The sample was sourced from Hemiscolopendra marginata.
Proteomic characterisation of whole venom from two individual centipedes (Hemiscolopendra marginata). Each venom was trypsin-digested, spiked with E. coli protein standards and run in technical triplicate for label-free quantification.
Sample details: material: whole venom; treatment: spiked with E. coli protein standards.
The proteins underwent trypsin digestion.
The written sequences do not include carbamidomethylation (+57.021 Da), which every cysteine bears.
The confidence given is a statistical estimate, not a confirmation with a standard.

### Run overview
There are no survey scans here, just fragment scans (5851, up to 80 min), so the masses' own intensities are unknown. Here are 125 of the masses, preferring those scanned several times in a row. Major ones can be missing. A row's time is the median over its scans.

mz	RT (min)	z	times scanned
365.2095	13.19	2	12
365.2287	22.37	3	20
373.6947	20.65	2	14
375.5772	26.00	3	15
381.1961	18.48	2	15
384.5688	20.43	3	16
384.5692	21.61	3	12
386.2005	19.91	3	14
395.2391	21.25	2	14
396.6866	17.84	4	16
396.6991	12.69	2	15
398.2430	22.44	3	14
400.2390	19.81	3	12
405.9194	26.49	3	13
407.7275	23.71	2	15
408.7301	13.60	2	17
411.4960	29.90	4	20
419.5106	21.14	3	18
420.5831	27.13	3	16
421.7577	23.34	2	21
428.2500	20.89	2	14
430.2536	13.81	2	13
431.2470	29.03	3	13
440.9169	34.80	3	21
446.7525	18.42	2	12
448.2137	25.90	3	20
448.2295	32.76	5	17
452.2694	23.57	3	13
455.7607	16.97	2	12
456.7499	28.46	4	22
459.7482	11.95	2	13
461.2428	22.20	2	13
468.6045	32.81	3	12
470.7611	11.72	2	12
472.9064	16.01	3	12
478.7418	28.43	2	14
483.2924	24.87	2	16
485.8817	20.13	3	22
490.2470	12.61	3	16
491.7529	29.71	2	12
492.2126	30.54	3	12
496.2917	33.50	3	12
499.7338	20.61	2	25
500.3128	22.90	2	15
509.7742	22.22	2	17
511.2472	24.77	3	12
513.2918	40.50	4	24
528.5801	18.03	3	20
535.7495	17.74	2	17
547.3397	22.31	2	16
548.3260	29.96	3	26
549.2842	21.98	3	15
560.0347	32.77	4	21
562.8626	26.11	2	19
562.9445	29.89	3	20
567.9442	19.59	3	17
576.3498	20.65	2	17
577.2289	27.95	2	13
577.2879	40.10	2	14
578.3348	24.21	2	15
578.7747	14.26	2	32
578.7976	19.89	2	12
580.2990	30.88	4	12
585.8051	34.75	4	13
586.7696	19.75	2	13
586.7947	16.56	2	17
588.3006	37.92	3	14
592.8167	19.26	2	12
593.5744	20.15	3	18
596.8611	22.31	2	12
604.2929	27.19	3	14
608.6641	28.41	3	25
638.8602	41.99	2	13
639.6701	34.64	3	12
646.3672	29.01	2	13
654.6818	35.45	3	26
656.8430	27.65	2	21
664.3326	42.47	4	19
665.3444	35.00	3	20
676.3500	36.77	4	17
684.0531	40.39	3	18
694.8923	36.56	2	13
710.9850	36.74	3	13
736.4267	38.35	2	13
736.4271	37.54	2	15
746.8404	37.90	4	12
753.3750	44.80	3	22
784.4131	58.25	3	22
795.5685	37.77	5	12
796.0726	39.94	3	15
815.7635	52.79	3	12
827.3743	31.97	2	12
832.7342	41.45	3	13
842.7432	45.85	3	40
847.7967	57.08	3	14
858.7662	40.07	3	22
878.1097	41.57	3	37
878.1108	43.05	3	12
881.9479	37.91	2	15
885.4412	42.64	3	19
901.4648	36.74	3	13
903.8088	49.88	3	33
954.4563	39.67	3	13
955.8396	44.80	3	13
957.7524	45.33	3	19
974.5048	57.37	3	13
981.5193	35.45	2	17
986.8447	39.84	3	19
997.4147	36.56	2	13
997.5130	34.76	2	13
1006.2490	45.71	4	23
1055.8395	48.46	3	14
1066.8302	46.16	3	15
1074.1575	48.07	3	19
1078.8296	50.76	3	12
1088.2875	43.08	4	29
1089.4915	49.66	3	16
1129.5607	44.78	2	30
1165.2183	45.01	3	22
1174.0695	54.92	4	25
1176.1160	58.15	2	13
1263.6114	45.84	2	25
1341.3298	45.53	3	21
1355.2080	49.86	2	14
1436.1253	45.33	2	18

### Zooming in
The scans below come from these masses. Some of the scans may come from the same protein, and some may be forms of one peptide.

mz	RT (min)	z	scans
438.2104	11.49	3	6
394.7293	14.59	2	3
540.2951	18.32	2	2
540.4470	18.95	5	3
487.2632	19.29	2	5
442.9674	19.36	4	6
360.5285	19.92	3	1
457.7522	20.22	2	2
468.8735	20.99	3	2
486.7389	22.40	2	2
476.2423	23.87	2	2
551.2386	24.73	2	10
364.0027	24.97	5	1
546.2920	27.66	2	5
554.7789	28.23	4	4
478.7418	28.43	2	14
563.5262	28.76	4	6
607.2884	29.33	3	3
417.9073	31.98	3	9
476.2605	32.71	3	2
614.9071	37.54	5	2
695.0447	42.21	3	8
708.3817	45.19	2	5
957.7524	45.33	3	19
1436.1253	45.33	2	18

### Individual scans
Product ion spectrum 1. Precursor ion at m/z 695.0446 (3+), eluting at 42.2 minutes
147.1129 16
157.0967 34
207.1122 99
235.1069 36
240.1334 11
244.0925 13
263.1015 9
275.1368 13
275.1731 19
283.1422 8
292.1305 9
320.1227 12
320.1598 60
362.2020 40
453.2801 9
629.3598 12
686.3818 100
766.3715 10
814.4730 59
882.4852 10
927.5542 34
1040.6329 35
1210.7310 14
Top candidate: GVYAGDFYGLLIKGPAVSGAK [confident]
Protein: Scol-DUF3472 (A0A646QFL5, Hemiscolopendra marginata)
Assignments:
147.1129 16 y1
157.0967 34 b2
207.1122 99 internal YA-CO
235.1069 36 internal YA
240.1334 11 none
244.0925 13 internal AGD
263.1015 9 internal DF
275.1368 13 none
275.1731 19 y3
283.1422 8 none
292.1305 9 internal YAG
320.1227 12 internal GDF
320.1598 60 b3
362.2020 40 y4
453.2801 9 none
629.3598 12 y7
686.3818 100 y8
766.3715 10 none
814.4730 59 y9
882.4852 10 y18²⁺
927.5542 34 y10
1040.6329 35 y11
1210.7310 14 y13

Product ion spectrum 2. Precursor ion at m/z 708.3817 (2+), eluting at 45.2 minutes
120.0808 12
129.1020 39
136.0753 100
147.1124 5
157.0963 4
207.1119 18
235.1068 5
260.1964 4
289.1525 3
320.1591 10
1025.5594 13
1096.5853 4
Against scan 1, the neutral mass is about 667.36 Da lighter. Recurring here: scan 1's b2, b3 and y1. Shifted by that mass: scan 1's y10 to 260.1964 (y2 here).
Top candidate: GVYAGDFYGLLIK [fairly confident]
Protein: Scol-DUF3472 (A0A646QFL5, Hemiscolopendra marginata)
Assignments:
120.0808 12 immonium F
129.1020 39 a2
136.0753 100 immonium Y
147.1124 5 y1
157.0963 4 b2
207.1119 18 internal YA-CO
235.1068 5 internal YA
260.1964 4 y2
289.1525 3 none
320.1591 10 b3
1025.5594 13 y9
1096.5853 4 y10

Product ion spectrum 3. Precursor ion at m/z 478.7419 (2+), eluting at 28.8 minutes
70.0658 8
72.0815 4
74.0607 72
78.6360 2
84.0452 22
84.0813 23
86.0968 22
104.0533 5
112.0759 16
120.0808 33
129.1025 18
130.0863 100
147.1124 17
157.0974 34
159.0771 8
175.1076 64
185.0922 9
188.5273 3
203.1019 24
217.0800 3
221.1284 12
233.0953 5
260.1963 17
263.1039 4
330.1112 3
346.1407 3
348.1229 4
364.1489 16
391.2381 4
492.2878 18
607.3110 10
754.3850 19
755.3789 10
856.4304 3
Top candidate: TTFDTMLK [confident]
Protein: Venom Protein (A0A646QC78, Hemiscolopendra marginata)
Assignments:
70.0658 8 none
72.0815 4 none
74.0607 72 a1
78.6360 2 none
84.0452 22 none
84.0813 23 immonium K-NH3
86.0968 22 immonium L/I
104.0533 5 immonium M
112.0759 16 none
120.0808 33 immonium F
129.1025 18 y1-H2O
130.0863 100 y1-NH3
147.1124 17 y1
157.0974 34 none
159.0771 8 none
175.1076 64 a2
185.0922 9 b2-H2O
188.5273 3 none
203.1019 24 b2
217.0800 3 internal DT
221.1284 12 none
233.0953 5 internal TM
260.1963 17 y2
263.1039 4 internal FD
330.1112 3 internal DTM-H2O
346.1407 3 internal TFD-H2O
348.1229 4 internal DTM
364.1489 16 internal TFD
391.2381 4 y3
492.2878 18 y4
607.3110 10 y5
754.3850 19 y6
755.3789 10 none
856.4304 3 none

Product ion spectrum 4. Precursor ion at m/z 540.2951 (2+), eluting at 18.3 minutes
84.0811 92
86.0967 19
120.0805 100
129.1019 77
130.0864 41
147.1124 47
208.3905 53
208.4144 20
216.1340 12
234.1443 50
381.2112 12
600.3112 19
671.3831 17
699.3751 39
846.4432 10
Top candidate: TRGDAVVFSK [fairly confident]
Protein: Venom protein (A0A646QII8, Hemiscolopendra marginata)
Assignments:
84.0811 92 immonium K-NH3
86.0967 19 none
120.0805 100 immonium F
129.1019 77 y1-H2O
130.0864 41 y1-NH3
147.1124 47 y1
208.3905 53 none
208.4144 20 none
216.1340 12 y2-H2O
234.1443 50 y2
381.2112 12 y3
600.3112 19 b6
671.3831 17 a7
699.3751 39 b7
846.4432 10 b8

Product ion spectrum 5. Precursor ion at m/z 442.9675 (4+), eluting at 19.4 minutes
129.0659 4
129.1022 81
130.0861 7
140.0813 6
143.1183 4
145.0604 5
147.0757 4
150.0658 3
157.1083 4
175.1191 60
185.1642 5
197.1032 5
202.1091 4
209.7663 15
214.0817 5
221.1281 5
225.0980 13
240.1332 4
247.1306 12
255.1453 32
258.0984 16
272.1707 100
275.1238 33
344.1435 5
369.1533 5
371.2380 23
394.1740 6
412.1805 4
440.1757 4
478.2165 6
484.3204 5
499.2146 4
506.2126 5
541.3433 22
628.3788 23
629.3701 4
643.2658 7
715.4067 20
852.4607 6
Top candidate: no confident match

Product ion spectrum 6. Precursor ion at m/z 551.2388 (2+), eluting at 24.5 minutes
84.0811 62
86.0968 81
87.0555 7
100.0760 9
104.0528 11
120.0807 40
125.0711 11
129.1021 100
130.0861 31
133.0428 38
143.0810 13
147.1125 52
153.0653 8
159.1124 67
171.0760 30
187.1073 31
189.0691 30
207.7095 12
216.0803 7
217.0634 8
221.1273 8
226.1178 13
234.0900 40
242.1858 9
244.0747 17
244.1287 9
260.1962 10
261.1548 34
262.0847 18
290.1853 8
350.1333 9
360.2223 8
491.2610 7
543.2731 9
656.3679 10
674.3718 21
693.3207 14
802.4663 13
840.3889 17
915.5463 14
Top candidate: CTFSDMVNK [confident]
Protein: Venom Protein (A0A646QC78, Hemiscolopendra marginata)
Assignments:
84.0811 62 immonium K-NH3
86.0968 81 none
87.0555 7 immonium N
100.0760 9 none
104.0528 11 immonium M
120.0807 40 immonium F
125.0711 11 none
129.1021 100 y1-H2O
130.0861 31 y1-NH3
133.0428 38 a1
143.0810 13 none
147.1125 52 y1
153.0653 8 none
159.1124 67 none
171.0760 30 none
187.1073 31 none
189.0691 30 none
207.7095 12 none
216.0803 7 none
217.0634 8 none
221.1273 8 none
226.1178 13 none
234.0900 40 a2
242.1858 9 none
244.0747 17 b2-H2O
244.1287 9 y2-NH3
260.1962 10 none
261.1548 34 y2
262.0847 18 b2
290.1853 8 none
350.1333 9 internal FSD
360.2223 8 y3
491.2610 7 y4
543.2731 9 none
656.3679 10 none
674.3718 21 none
693.3207 14 y6
802.4663 13 none
840.3889 17 y7
915.5463 14 none

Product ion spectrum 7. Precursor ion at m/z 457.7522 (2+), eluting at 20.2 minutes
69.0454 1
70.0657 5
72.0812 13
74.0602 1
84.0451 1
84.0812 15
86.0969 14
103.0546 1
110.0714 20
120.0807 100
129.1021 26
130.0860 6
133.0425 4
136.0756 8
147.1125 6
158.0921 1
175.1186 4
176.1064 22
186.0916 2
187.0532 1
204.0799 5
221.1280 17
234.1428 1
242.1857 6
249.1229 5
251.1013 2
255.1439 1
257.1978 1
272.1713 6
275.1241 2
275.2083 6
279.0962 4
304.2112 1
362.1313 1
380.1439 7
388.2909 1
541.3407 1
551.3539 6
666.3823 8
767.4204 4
Top candidate: FTDYLKK [confident]
Protein: Venom protein (A0A646QDU8, Hemiscolopendra marginata)
Assignments:
69.0454 1 none
70.0657 5 none
72.0812 13 none
74.0602 1 immonium T
84.0451 1 none
84.0812 15 immonium K-NH3
86.0969 14 immonium L/I
103.0546 1 none
110.0714 20 none
120.0807 100 immonium F
129.1021 26 y1-H2O
130.0860 6 y1-NH3
133.0425 4 none
136.0756 8 immonium Y
147.1125 6 y1
158.0921 1 none
175.1186 4 none
176.1064 22 none
186.0916 2 none
187.0532 1 none
204.0799 5 none
221.1280 17 a2
234.1428 1 none
242.1857 6 internal LK
249.1229 5 b2
251.1013 2 internal DY-CO
255.1439 1 none
257.1978 1 y2-H2O
272.1713 6 none
275.1241 2 none
275.2083 6 y2
279.0962 4 internal DY
304.2112 1 none
362.1313 1 internal TDY-H2O
380.1439 7 internal TDY
388.2909 1 y3
541.3407 1 none
551.3539 6 y4
666.3823 8 y5
767.4204 4 none

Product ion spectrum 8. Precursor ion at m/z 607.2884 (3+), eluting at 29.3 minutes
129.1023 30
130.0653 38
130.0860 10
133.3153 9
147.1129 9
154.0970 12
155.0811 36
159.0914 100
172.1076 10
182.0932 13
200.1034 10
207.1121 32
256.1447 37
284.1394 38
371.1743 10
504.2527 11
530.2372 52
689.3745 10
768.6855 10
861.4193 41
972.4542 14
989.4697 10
Top candidate: QASFNPWQGDGKGNWK [fairly confident]
Protein: Scol-DUF3472 (A0A646QFL5, Hemiscolopendra marginata)
Assignments:
129.1023 30 y1-H2O
130.0653 38 none
130.0860 10 y1-NH3
133.3153 9 none
147.1129 9 y1
154.0970 12 none
155.0811 36 none
159.0914 100 immonium W
172.1076 10 a2
182.0932 13 b2-H2O
200.1034 10 b2
207.1121 32 none
256.1447 37 internal PW-CO
284.1394 38 internal PW
371.1743 10 none
504.2527 11 y4
530.2372 52 b5-H2O
689.3745 10 y6
768.6855 10 none
861.4193 41 y8
972.4542 14 y9-NH3
989.4697 10 y9

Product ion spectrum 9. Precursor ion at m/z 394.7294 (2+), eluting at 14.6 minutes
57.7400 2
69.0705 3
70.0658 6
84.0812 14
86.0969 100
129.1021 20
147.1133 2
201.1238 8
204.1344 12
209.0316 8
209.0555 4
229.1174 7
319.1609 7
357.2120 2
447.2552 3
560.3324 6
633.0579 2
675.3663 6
Top candidate: IDIKDGK [confident]
Protein: SLPTX16 (A0A646QCL1, Hemiscolopendra marginata)
Assignments:
57.7400 2 none
69.0705 3 none
70.0658 6 none
84.0812 14 immonium K-NH3
86.0969 100 immonium L/I
129.1021 20 y1-H2O
147.1133 2 y1
201.1238 8 a2
204.1344 12 y2
209.0316 8 none
209.0555 4 none
229.1174 7 b2
319.1609 7 y3
357.2120 2 internal DIK
447.2552 3 y4
560.3324 6 y5
633.0579 2 none
675.3663 6 y6

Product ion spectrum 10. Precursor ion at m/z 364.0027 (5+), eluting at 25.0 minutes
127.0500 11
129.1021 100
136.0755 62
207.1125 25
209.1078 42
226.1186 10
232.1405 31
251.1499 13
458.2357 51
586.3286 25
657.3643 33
Top candidate: VGNKYSFLLHAKPEGR [fairly confident]
Protein: Scol-DUF3472 (A0A646QFL5, Hemiscolopendra marginata)
Assignments:
127.0500 11 none
129.1021 100 a2
136.0755 62 immonium Y
207.1125 25 none
209.1078 42 none
226.1186 10 none
232.1405 31 y2
251.1499 13 internal LH
458.2357 51 y4
586.3286 25 y5
657.3643 33 y6

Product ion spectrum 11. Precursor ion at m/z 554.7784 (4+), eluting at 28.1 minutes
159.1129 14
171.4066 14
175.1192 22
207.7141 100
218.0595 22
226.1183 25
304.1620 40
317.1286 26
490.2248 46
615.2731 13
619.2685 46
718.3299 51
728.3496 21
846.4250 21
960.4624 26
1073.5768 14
Top candidate: ICRPNSVCGVLNKVEGEER [confident]
Protein: SLPTX11 (A0A646QCM5, Hemiscolopendra marginata)
Assignments:
159.1129 14 none
171.4066 14 none
175.1192 22 y1
207.7141 100 none
218.0595 22 internal CG
226.1183 25 none
304.1620 40 y2
317.1286 26 internal VCG
490.2248 46 y4
615.2731 13 none
619.2685 46 y5
718.3299 51 y6
728.3496 21 b6
846.4250 21 y7
960.4624 26 y8
1073.5768 14 y9

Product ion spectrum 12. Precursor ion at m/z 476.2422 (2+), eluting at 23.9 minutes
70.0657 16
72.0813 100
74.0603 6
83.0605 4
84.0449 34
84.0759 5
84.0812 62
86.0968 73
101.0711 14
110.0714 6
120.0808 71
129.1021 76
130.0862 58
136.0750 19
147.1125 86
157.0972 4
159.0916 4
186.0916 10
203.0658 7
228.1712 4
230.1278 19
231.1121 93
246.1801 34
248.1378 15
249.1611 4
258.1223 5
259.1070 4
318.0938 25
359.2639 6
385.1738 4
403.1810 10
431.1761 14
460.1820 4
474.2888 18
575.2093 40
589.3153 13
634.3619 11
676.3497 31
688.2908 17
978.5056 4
Top candidate: QFSDDIVK [confident]
Protein: Venom protein (A0A646QDU8, Hemiscolopendra marginata)
Assignments:
70.0657 16 none
72.0813 100 immonium V
74.0603 6 none
83.0605 4 none
84.0449 34 immonium Q-NH3
84.0759 5 none
84.0812 62 immonium K-NH3
86.0968 73 immonium L/I
101.0711 14 a1
110.0714 6 none
120.0808 71 immonium F
129.1021 76 y1-H2O
130.0862 58 y1-NH3
136.0750 19 none
147.1125 86 y1
157.0972 4 none
159.0916 4 none
186.0916 10 none
203.0658 7 internal SD
228.1712 4 y2-H2O
230.1278 19 none
231.1121 93 none
246.1801 34 y2
248.1378 15 a2
249.1611 4 none
258.1223 5 b2-H2O
259.1070 4 b2-NH3
318.0938 25 internal SDD
359.2639 6 y3
385.1738 4 none
403.1810 10 none
431.1761 14 internal SDDI
460.1820 4 b4-H2O
474.2888 18 y4
575.2093 40 b5-H2O
589.3153 13 y5
634.3619 11 none
676.3497 31 y6
688.2908 17 b6-H2O
978.5056 4 none

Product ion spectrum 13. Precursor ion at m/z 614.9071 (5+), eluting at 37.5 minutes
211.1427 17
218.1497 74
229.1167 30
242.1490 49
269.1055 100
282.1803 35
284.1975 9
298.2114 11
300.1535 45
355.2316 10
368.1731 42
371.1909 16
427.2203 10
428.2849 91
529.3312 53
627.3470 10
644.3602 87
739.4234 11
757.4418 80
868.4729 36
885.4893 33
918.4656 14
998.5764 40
Top candidate: unknown

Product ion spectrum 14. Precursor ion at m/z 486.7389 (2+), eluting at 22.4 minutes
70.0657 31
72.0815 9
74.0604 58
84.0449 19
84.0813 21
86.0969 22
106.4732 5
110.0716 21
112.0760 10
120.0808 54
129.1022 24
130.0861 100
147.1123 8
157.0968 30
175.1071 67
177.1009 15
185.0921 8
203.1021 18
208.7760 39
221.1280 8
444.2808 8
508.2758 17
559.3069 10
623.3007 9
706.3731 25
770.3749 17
Relative to scan 3, this peptide measures about 15.99 Da heavier. Recurring here: scan 3's b2 and y1. Shifted by that mass: that scan's y4 to 508.2758, y5 to 623.3007, y6 to 770.3749.
Top candidate: TTFDTM[Oxidation]LK [confident]
Protein: Venom Protein (A0A646QC78, Hemiscolopendra marginata)
Assignments:
70.0657 31 none
72.0815 9 none
74.0604 58 a1
84.0449 19 none
84.0813 21 immonium K-NH3
86.0969 22 immonium L/I
106.4732 5 none
110.0716 21 none
112.0760 10 none
120.0808 54 immonium F
129.1022 24 y1-H2O
130.0861 100 y1-NH3
147.1123 8 y1
157.0968 30 none
175.1071 67 a2
177.1009 15 none
185.0921 8 b2-H2O
203.1021 18 b2
208.7760 39 none
221.1280 8 none
444.2808 8 y4-CH4SO
508.2758 17 y4
559.3069 10 y5-CH4SO
623.3007 9 y5
706.3731 25 y6-CH4SO
770.3749 17 y6

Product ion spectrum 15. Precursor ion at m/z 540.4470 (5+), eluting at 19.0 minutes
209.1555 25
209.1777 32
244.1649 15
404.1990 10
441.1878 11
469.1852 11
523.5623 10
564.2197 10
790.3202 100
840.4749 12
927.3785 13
Top candidate: QNCKHLENNRCNQVLPECCPK [fairly confident]
Protein: SLPTX10 (A0A646QDC3, Hemiscolopendra marginata)
Assignments:
209.1555 25 none
209.1777 32 none
244.1649 15 y2
404.1990 10 y3
441.1878 11 none
469.1852 11 none
523.5623 10 b12³⁺
564.2197 10 y4
790.3202 100 y6
840.4749 12 none
927.3785 13 none

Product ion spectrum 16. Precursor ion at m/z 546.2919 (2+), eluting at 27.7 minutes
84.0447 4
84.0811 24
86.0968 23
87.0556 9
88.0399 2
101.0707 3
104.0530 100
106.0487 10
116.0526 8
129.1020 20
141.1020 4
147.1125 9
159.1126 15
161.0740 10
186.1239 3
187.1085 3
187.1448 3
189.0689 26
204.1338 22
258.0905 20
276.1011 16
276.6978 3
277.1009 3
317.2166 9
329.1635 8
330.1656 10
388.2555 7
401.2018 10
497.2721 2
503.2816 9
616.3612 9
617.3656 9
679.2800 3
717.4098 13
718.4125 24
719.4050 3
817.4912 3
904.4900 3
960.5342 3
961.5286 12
Top candidate: MGSVTIDAIGK [confident]
Protein: Scol-DUF3472 (A0A646QFL5, Hemiscolopendra marginata)
Assignments:
84.0447 4 none
84.0811 24 immonium K-NH3
86.0968 23 immonium L/I
87.0556 9 none
88.0399 2 immonium D
101.0707 3 none
104.0530 100 immonium M
106.0487 10 none
116.0526 8 none
129.1020 20 y1-H2O
141.1020 4 none
147.1125 9 y1
159.1126 15 none
161.0740 10 a2
186.1239 3 y2-H2O
187.1085 3 y2-NH3
187.1448 3 none
189.0689 26 b2
204.1338 22 y2
258.0905 20 b3-H2O
276.1011 16 b3
276.6978 3 none
277.1009 3 none
317.2166 9 y3
329.1635 8 none
330.1656 10 internal TID
388.2555 7 y4
401.2018 10 internal TIDA
497.2721 2 none
503.2816 9 y5
616.3612 9 y6
617.3656 9 none
679.2800 3 none
717.4098 13 y7
718.4125 24 none
719.4050 3 none
817.4912 3 none
904.4900 3 none
960.5342 3 y10
961.5286 12 none

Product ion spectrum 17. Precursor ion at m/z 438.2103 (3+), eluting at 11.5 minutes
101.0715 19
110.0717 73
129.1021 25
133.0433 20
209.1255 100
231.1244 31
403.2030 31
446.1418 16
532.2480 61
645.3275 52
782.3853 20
Top candidate: QNCKHLENNR [fairly confident]
Protein: SLPTX10 (A0A646QDC3, Hemiscolopendra marginata)
Assignments:
101.0715 19 a1
110.0717 73 immonium H
129.1021 25 none
133.0433 20 immonium C(cam)
209.1255 100 none
231.1244 31 none
403.2030 31 y3
446.1418 16 none
532.2480 61 y4
645.3275 52 y5
782.3853 20 y6

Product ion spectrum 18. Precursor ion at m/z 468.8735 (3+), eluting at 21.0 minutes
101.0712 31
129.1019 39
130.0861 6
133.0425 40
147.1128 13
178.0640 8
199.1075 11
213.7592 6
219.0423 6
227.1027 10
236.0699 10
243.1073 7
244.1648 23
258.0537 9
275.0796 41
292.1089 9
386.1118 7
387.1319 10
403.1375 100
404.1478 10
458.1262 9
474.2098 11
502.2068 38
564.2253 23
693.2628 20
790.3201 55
Against scan 15, this peptide measures about 1293.60 Da lighter. Shared peaks include that scan's y2, y4 and y6.
Top candidate: CNQVLPECCPK [confident]
Protein: SLPTX10 (A0A646QDC3, Hemiscolopendra marginata)
Assignments:
101.0712 31 immonium Q
129.1019 39 y1-H2O
130.0861 6 y1-NH3
133.0425 40 a1
147.1128 13 y1
178.0640 8 none
199.1075 11 internal PE-CO
213.7592 6 none
219.0423 6 none
227.1027 10 internal PE
236.0699 10 none
243.1073 7 internal NQ
244.1648 23 y2
258.0537 9 b2-NH3
275.0796 41 b2
292.1089 9 none
386.1118 7 b3-NH3
387.1319 10 internal PEC
403.1375 100 b3
404.1478 10 none
458.1262 9 none
474.2098 11 a4
502.2068 38 b4
564.2253 23 y4
693.2628 20 y5
790.3201 55 y6

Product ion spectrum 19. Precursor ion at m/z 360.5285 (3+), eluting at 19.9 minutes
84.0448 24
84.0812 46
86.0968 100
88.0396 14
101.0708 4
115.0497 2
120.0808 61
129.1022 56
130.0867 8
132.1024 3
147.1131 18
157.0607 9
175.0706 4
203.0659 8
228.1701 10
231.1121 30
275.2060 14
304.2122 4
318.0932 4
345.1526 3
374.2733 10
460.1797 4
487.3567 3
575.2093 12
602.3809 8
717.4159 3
Compared with scan 12, the neutral mass is about 128.09 Da heavier. Shared peaks include scan 12's y1. Shifted by that mass: that scan's y2 to 374.2733 (y3 here), y3 to 487.3567 (y4 here), y4 to 602.3809 (y5 here), y5 to 717.4159 (y6 here).
Top candidate: QFSDDIVKK [confident]
Protein: Venom protein (A0A646QDU8, Hemiscolopendra marginata)
Assignments:
84.0448 24 immonium Q-NH3
84.0812 46 immonium K-NH3
86.0968 100 immonium L/I
88.0396 14 immonium D
101.0708 4 a1
115.0497 2 none
120.0808 61 immonium F
129.1022 56 y1-H2O
130.0867 8 y1-NH3
132.1024 3 none
147.1131 18 y1
157.0607 9 none
175.0706 4 internal SD-CO
203.0659 8 internal SD
228.1701 10 internal VK
231.1121 30 none
275.2060 14 y2
304.2122 4 none
318.0932 4 internal SDD
345.1526 3 b3-H2O
374.2733 10 y3
460.1797 4 b4-H2O
487.3567 3 y4
575.2093 12 b5-H2O
602.3809 8 y5
717.4159 3 y6

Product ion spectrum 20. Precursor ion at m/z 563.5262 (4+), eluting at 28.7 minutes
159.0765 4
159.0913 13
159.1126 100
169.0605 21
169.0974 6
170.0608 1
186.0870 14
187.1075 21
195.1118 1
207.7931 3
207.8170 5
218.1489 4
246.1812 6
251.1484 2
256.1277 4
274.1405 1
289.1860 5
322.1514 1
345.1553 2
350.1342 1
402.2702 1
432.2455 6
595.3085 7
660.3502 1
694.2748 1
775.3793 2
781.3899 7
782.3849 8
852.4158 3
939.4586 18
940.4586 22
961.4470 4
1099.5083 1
Top candidate: GQPPASNMKELHWDEEIAAK [fairly confident]
Protein: Cysteine-rich venom protein (A0A646QFR5, Hemiscolopendra marginata)
Assignments:
159.0765 4 none
159.0913 13 immonium W
159.1126 100 none
169.0605 21 b2-NH3
169.0974 6 none
170.0608 1 none
186.0870 14 b2
187.1075 21 none
195.1118 1 none
207.7931 3 none
207.8170 5 none
218.1489 4 y2
246.1812 6 none
251.1484 2 none
256.1277 4 internal PAS
274.1405 1 none
289.1860 5 y3
322.1514 1 none
345.1553 2 none
350.1342 1 none
402.2702 1 y4
432.2455 6 none
595.3085 7 none
660.3502 1 y6
694.2748 1 none
775.3793 2 y7
781.3899 7 none
782.3849 8 none
852.4158 3 none
939.4586 18 none
940.4586 22 none
961.4470 4 y8
1099.5083 1 none
Probably mixed in: SVSAWYGEVK (2+, m/z 563.28): b2 (187.1075), y2 (246.1812), b3 (274.1405), y4 (432.2455), y5 (595.3085), y6 (781.3899), y7 (852.4158), y8 (939.4586)

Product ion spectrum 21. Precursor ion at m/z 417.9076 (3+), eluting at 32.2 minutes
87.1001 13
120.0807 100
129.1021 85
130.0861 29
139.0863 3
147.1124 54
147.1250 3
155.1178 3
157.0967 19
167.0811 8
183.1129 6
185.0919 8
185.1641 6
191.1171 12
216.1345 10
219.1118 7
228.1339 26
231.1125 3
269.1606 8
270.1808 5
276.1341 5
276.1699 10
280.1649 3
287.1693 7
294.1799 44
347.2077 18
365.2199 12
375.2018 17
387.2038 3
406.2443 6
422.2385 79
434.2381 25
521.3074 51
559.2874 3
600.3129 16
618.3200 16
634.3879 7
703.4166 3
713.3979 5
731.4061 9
Top candidate: no confident match

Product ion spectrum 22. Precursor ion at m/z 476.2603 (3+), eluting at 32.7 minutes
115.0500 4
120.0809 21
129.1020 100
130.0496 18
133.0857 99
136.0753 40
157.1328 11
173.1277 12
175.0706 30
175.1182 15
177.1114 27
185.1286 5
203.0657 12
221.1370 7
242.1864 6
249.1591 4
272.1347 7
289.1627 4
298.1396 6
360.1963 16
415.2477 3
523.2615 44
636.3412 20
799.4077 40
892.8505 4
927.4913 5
Top candidate: DSLALKYIYANR [confident]
Protein: SLPTX10 (A0A646QDG0, Hemiscolopendra marginata)
Assignments:
115.0500 4 none
120.0809 21 none
129.1020 100 none
130.0496 18 none
133.0857 99 none
136.0753 40 immonium Y
157.1328 11 internal LA-CO
173.1277 12 none
175.0706 30 a2
175.1182 15 y1
177.1114 27 none
185.1286 5 internal LA
203.0657 12 b2
221.1370 7 none
242.1864 6 internal LK
249.1591 4 none
272.1347 7 y2-NH3
289.1627 4 y2
298.1396 6 b3-H2O
360.1963 16 y3
415.2477 3 none
523.2615 44 y4
636.3412 20 y5
799.4077 40 y6
892.8505 4 none
927.4913 5 y7

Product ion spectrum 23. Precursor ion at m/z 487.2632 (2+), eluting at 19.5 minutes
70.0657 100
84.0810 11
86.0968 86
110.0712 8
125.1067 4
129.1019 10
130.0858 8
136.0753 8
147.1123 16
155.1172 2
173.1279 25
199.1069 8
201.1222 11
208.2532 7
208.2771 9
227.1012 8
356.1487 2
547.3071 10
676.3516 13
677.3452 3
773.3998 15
Top candidate: LSPEEGTLK [confident]
Protein: Scol-DUF3472 (A0A646QFL5, Hemiscolopendra marginata)
Assignments:
70.0657 100 immonium P
84.0810 11 immonium K-NH3
86.0968 86 immonium L/I
110.0712 8 none
125.1067 4 none
129.1019 10 y1-H2O
130.0858 8 y1-NH3
136.0753 8 none
147.1123 16 y1
155.1172 2 none
173.1279 25 a2
199.1069 8 internal PE-CO
201.1222 11 b2
208.2532 7 none
208.2771 9 none
227.1012 8 internal PE
356.1487 2 none
547.3071 10 y5
676.3516 13 y6
677.3452 3 none
773.3998 15 y7

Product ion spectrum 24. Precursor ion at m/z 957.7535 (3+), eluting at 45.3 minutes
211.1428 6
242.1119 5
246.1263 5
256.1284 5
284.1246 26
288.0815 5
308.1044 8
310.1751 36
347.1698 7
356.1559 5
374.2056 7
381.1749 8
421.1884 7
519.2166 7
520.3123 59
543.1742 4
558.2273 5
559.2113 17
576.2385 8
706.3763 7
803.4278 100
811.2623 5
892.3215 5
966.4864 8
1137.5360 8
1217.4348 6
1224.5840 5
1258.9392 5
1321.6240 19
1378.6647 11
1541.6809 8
Top candidate: SADDGDSYVFCLYGPSGNYPGEPIYK [fairly confident]
Protein: Cysteine-rich venom protein (A0A646QFR5, Hemiscolopendra marginata)
Assignments:
211.1428 6 internal PI
242.1119 5 internal GPS
246.1263 5 none
256.1284 5 none
284.1246 26 internal PGE
288.0815 5 internal DDG
308.1044 8 internal FC
310.1751 36 y2
347.1698 7 none
356.1559 5 internal PSGN
374.2056 7 internal PIY
381.1749 8 internal PGEP
421.1884 7 internal FCL
519.2166 7 internal PSGNY
520.3123 59 y4
543.1742 4 b6-H2O
558.2273 5 none
559.2113 17 none
576.2385 8 none
706.3763 7 y6
803.4278 100 y7
811.2623 5 b8
892.3215 5 b9-H2O
966.4864 8 y8
1137.5360 8 y10
1217.4348 6 b11
1224.5840 5 y11
1258.9392 5 none
1321.6240 19 y12
1378.6647 11 y13
1541.6809 8 none

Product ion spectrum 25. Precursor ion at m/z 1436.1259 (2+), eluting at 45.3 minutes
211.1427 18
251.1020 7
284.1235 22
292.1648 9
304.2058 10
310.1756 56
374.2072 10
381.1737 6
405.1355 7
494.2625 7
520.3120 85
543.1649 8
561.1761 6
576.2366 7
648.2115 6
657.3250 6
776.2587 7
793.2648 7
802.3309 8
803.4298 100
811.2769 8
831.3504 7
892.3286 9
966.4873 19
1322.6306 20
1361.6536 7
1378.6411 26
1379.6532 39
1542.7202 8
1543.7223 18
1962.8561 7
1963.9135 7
Same neutral mass as scan 24, at another charge and at about the same time. The peaks in common include scan 24's b8, y2, y4, y7, y8 and y13.
Top candidate: SADDGDSYVFCLYGPSGNYPGEPIYK [fairly confident]
Protein: Cysteine-rich venom protein (A0A646QFR5, Hemiscolopendra marginata)
Assignments:
211.1427 18 internal PI
251.1020 7 internal SY
284.1235 22 internal PGE
292.1648 9 y2-H2O
304.2058 10 none
310.1756 56 y2
374.2072 10 internal PIY
381.1737 6 internal PGEP
405.1355 7 none
494.2625 7 internal PGEPI
520.3120 85 y4
543.1649 8 b6-H2O
561.1761 6 b6
576.2366 7 none
648.2115 6 b7
657.3250 6 internal PGEPIY
776.2587 7 none
793.2648 7 b8-H2O
802.3309 8 none
803.4298 100 y7
811.2769 8 b8
831.3504 7 none
892.3286 9 b9-H2O
966.4873 19 y8
1322.6306 20 none
1361.6536 7 y13-NH3
1378.6411 26 y13
1379.6532 39 y13 13C
1542.7202 8 none
1543.7223 18 none
1962.8561 7 none
1963.9135 7 none

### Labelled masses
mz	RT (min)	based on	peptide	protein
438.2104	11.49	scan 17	QNCKHLENNR	SLPTX10 (A0A646QDC3)
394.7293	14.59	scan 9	IDIKDGK	SLPTX16 (A0A646QCL1)
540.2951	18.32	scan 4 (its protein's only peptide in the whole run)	TRGDAVVFSK	Venom protein (A0A646QII8) (rests on one peptide)
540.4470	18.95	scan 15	QNCKHLENNRCNQVLPECCPK	SLPTX10 (A0A646QDC3)
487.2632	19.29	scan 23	LSPEEGTLK	Scol-DUF3472 (A0A646QFL5)
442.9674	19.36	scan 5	unassigned	-
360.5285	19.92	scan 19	QFSDDIVKK	Venom protein (A0A646QDU8)
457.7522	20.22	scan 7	FTDYLKK	Venom protein (A0A646QDU8)
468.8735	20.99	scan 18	CNQVLPECCPK	SLPTX10 (A0A646QDC3)
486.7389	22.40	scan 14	TTFDTM[Oxidation]LK	Venom Protein (A0A646QC78)
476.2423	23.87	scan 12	QFSDDIVK	Venom protein (A0A646QDU8)
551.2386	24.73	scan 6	CTFSDMVNK	Venom Protein (A0A646QC78)
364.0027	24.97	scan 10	VGNKYSFLLHAKPEGR	Scol-DUF3472 (A0A646QFL5)
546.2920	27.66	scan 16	MGSVTIDAIGK	Scol-DUF3472 (A0A646QFL5)
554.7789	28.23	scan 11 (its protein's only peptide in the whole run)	ICRPNSVCGVLNKVEGEER	SLPTX11 (A0A646QCM5) (rests on one peptide)
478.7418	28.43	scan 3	TTFDTMLK	Venom Protein (A0A646QC78)
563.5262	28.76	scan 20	GQPPASNMKELHWDEEIAAK	Cysteine-rich venom protein (A0A646QFR5)
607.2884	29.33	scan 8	QASFNPWQGDGKGNWK	Scol-DUF3472 (A0A646QFL5)
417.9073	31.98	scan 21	unassigned	-
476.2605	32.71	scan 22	DSLALKYIYANR	SLPTX10 (A0A646QDG0)
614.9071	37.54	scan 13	unassigned	-
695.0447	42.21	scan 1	GVYAGDFYGLLIKGPAVSGAK	Scol-DUF3472 (A0A646QFL5)
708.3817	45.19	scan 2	GVYAGDFYGLLIK	Scol-DUF3472 (A0A646QFL5)
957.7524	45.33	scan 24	SADDGDSYVFCLYGPSGNYPGEPIYK	Cysteine-rich venom protein (A0A646QFR5)
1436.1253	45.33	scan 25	SADDGDSYVFCLYGPSGNYPGEPIYK	Cysteine-rich venom protein (A0A646QFR5)

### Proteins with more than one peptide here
- Scans 1, 2, 8, 10, 16 and 23: 6 peptides of Scol-DUF3472 (A0A646QFL5, Hemiscolopendra marginata). These scans cover residues 37-45, 129-139, 151-171, 284-299 and 350-365 of its 434 residues.
- Scans 3, 6 and 14: 2 peptides of Venom Protein (A0A646QC78, Hemiscolopendra marginata). These scans cover residues 64-72 and 162-169 of its 188 residues.
- Scans 7, 12 and 19: 3 peptides of Venom protein (A0A646QDU8, Hemiscolopendra marginata). These scans cover residues 144-159 of its 178 residues.
- Scans 15, 17 and 18: 3 peptides of SLPTX10 (A0A646QDC3, Hemiscolopendra marginata). These scans cover residues 39-59 of its 67 residues.
- Scans 20, 24 and 25: 2 peptides of Cysteine-rich venom protein (A0A646QFR5, Hemiscolopendra marginata). These scans cover residues 58-77 and 165-190 of its 211 residues.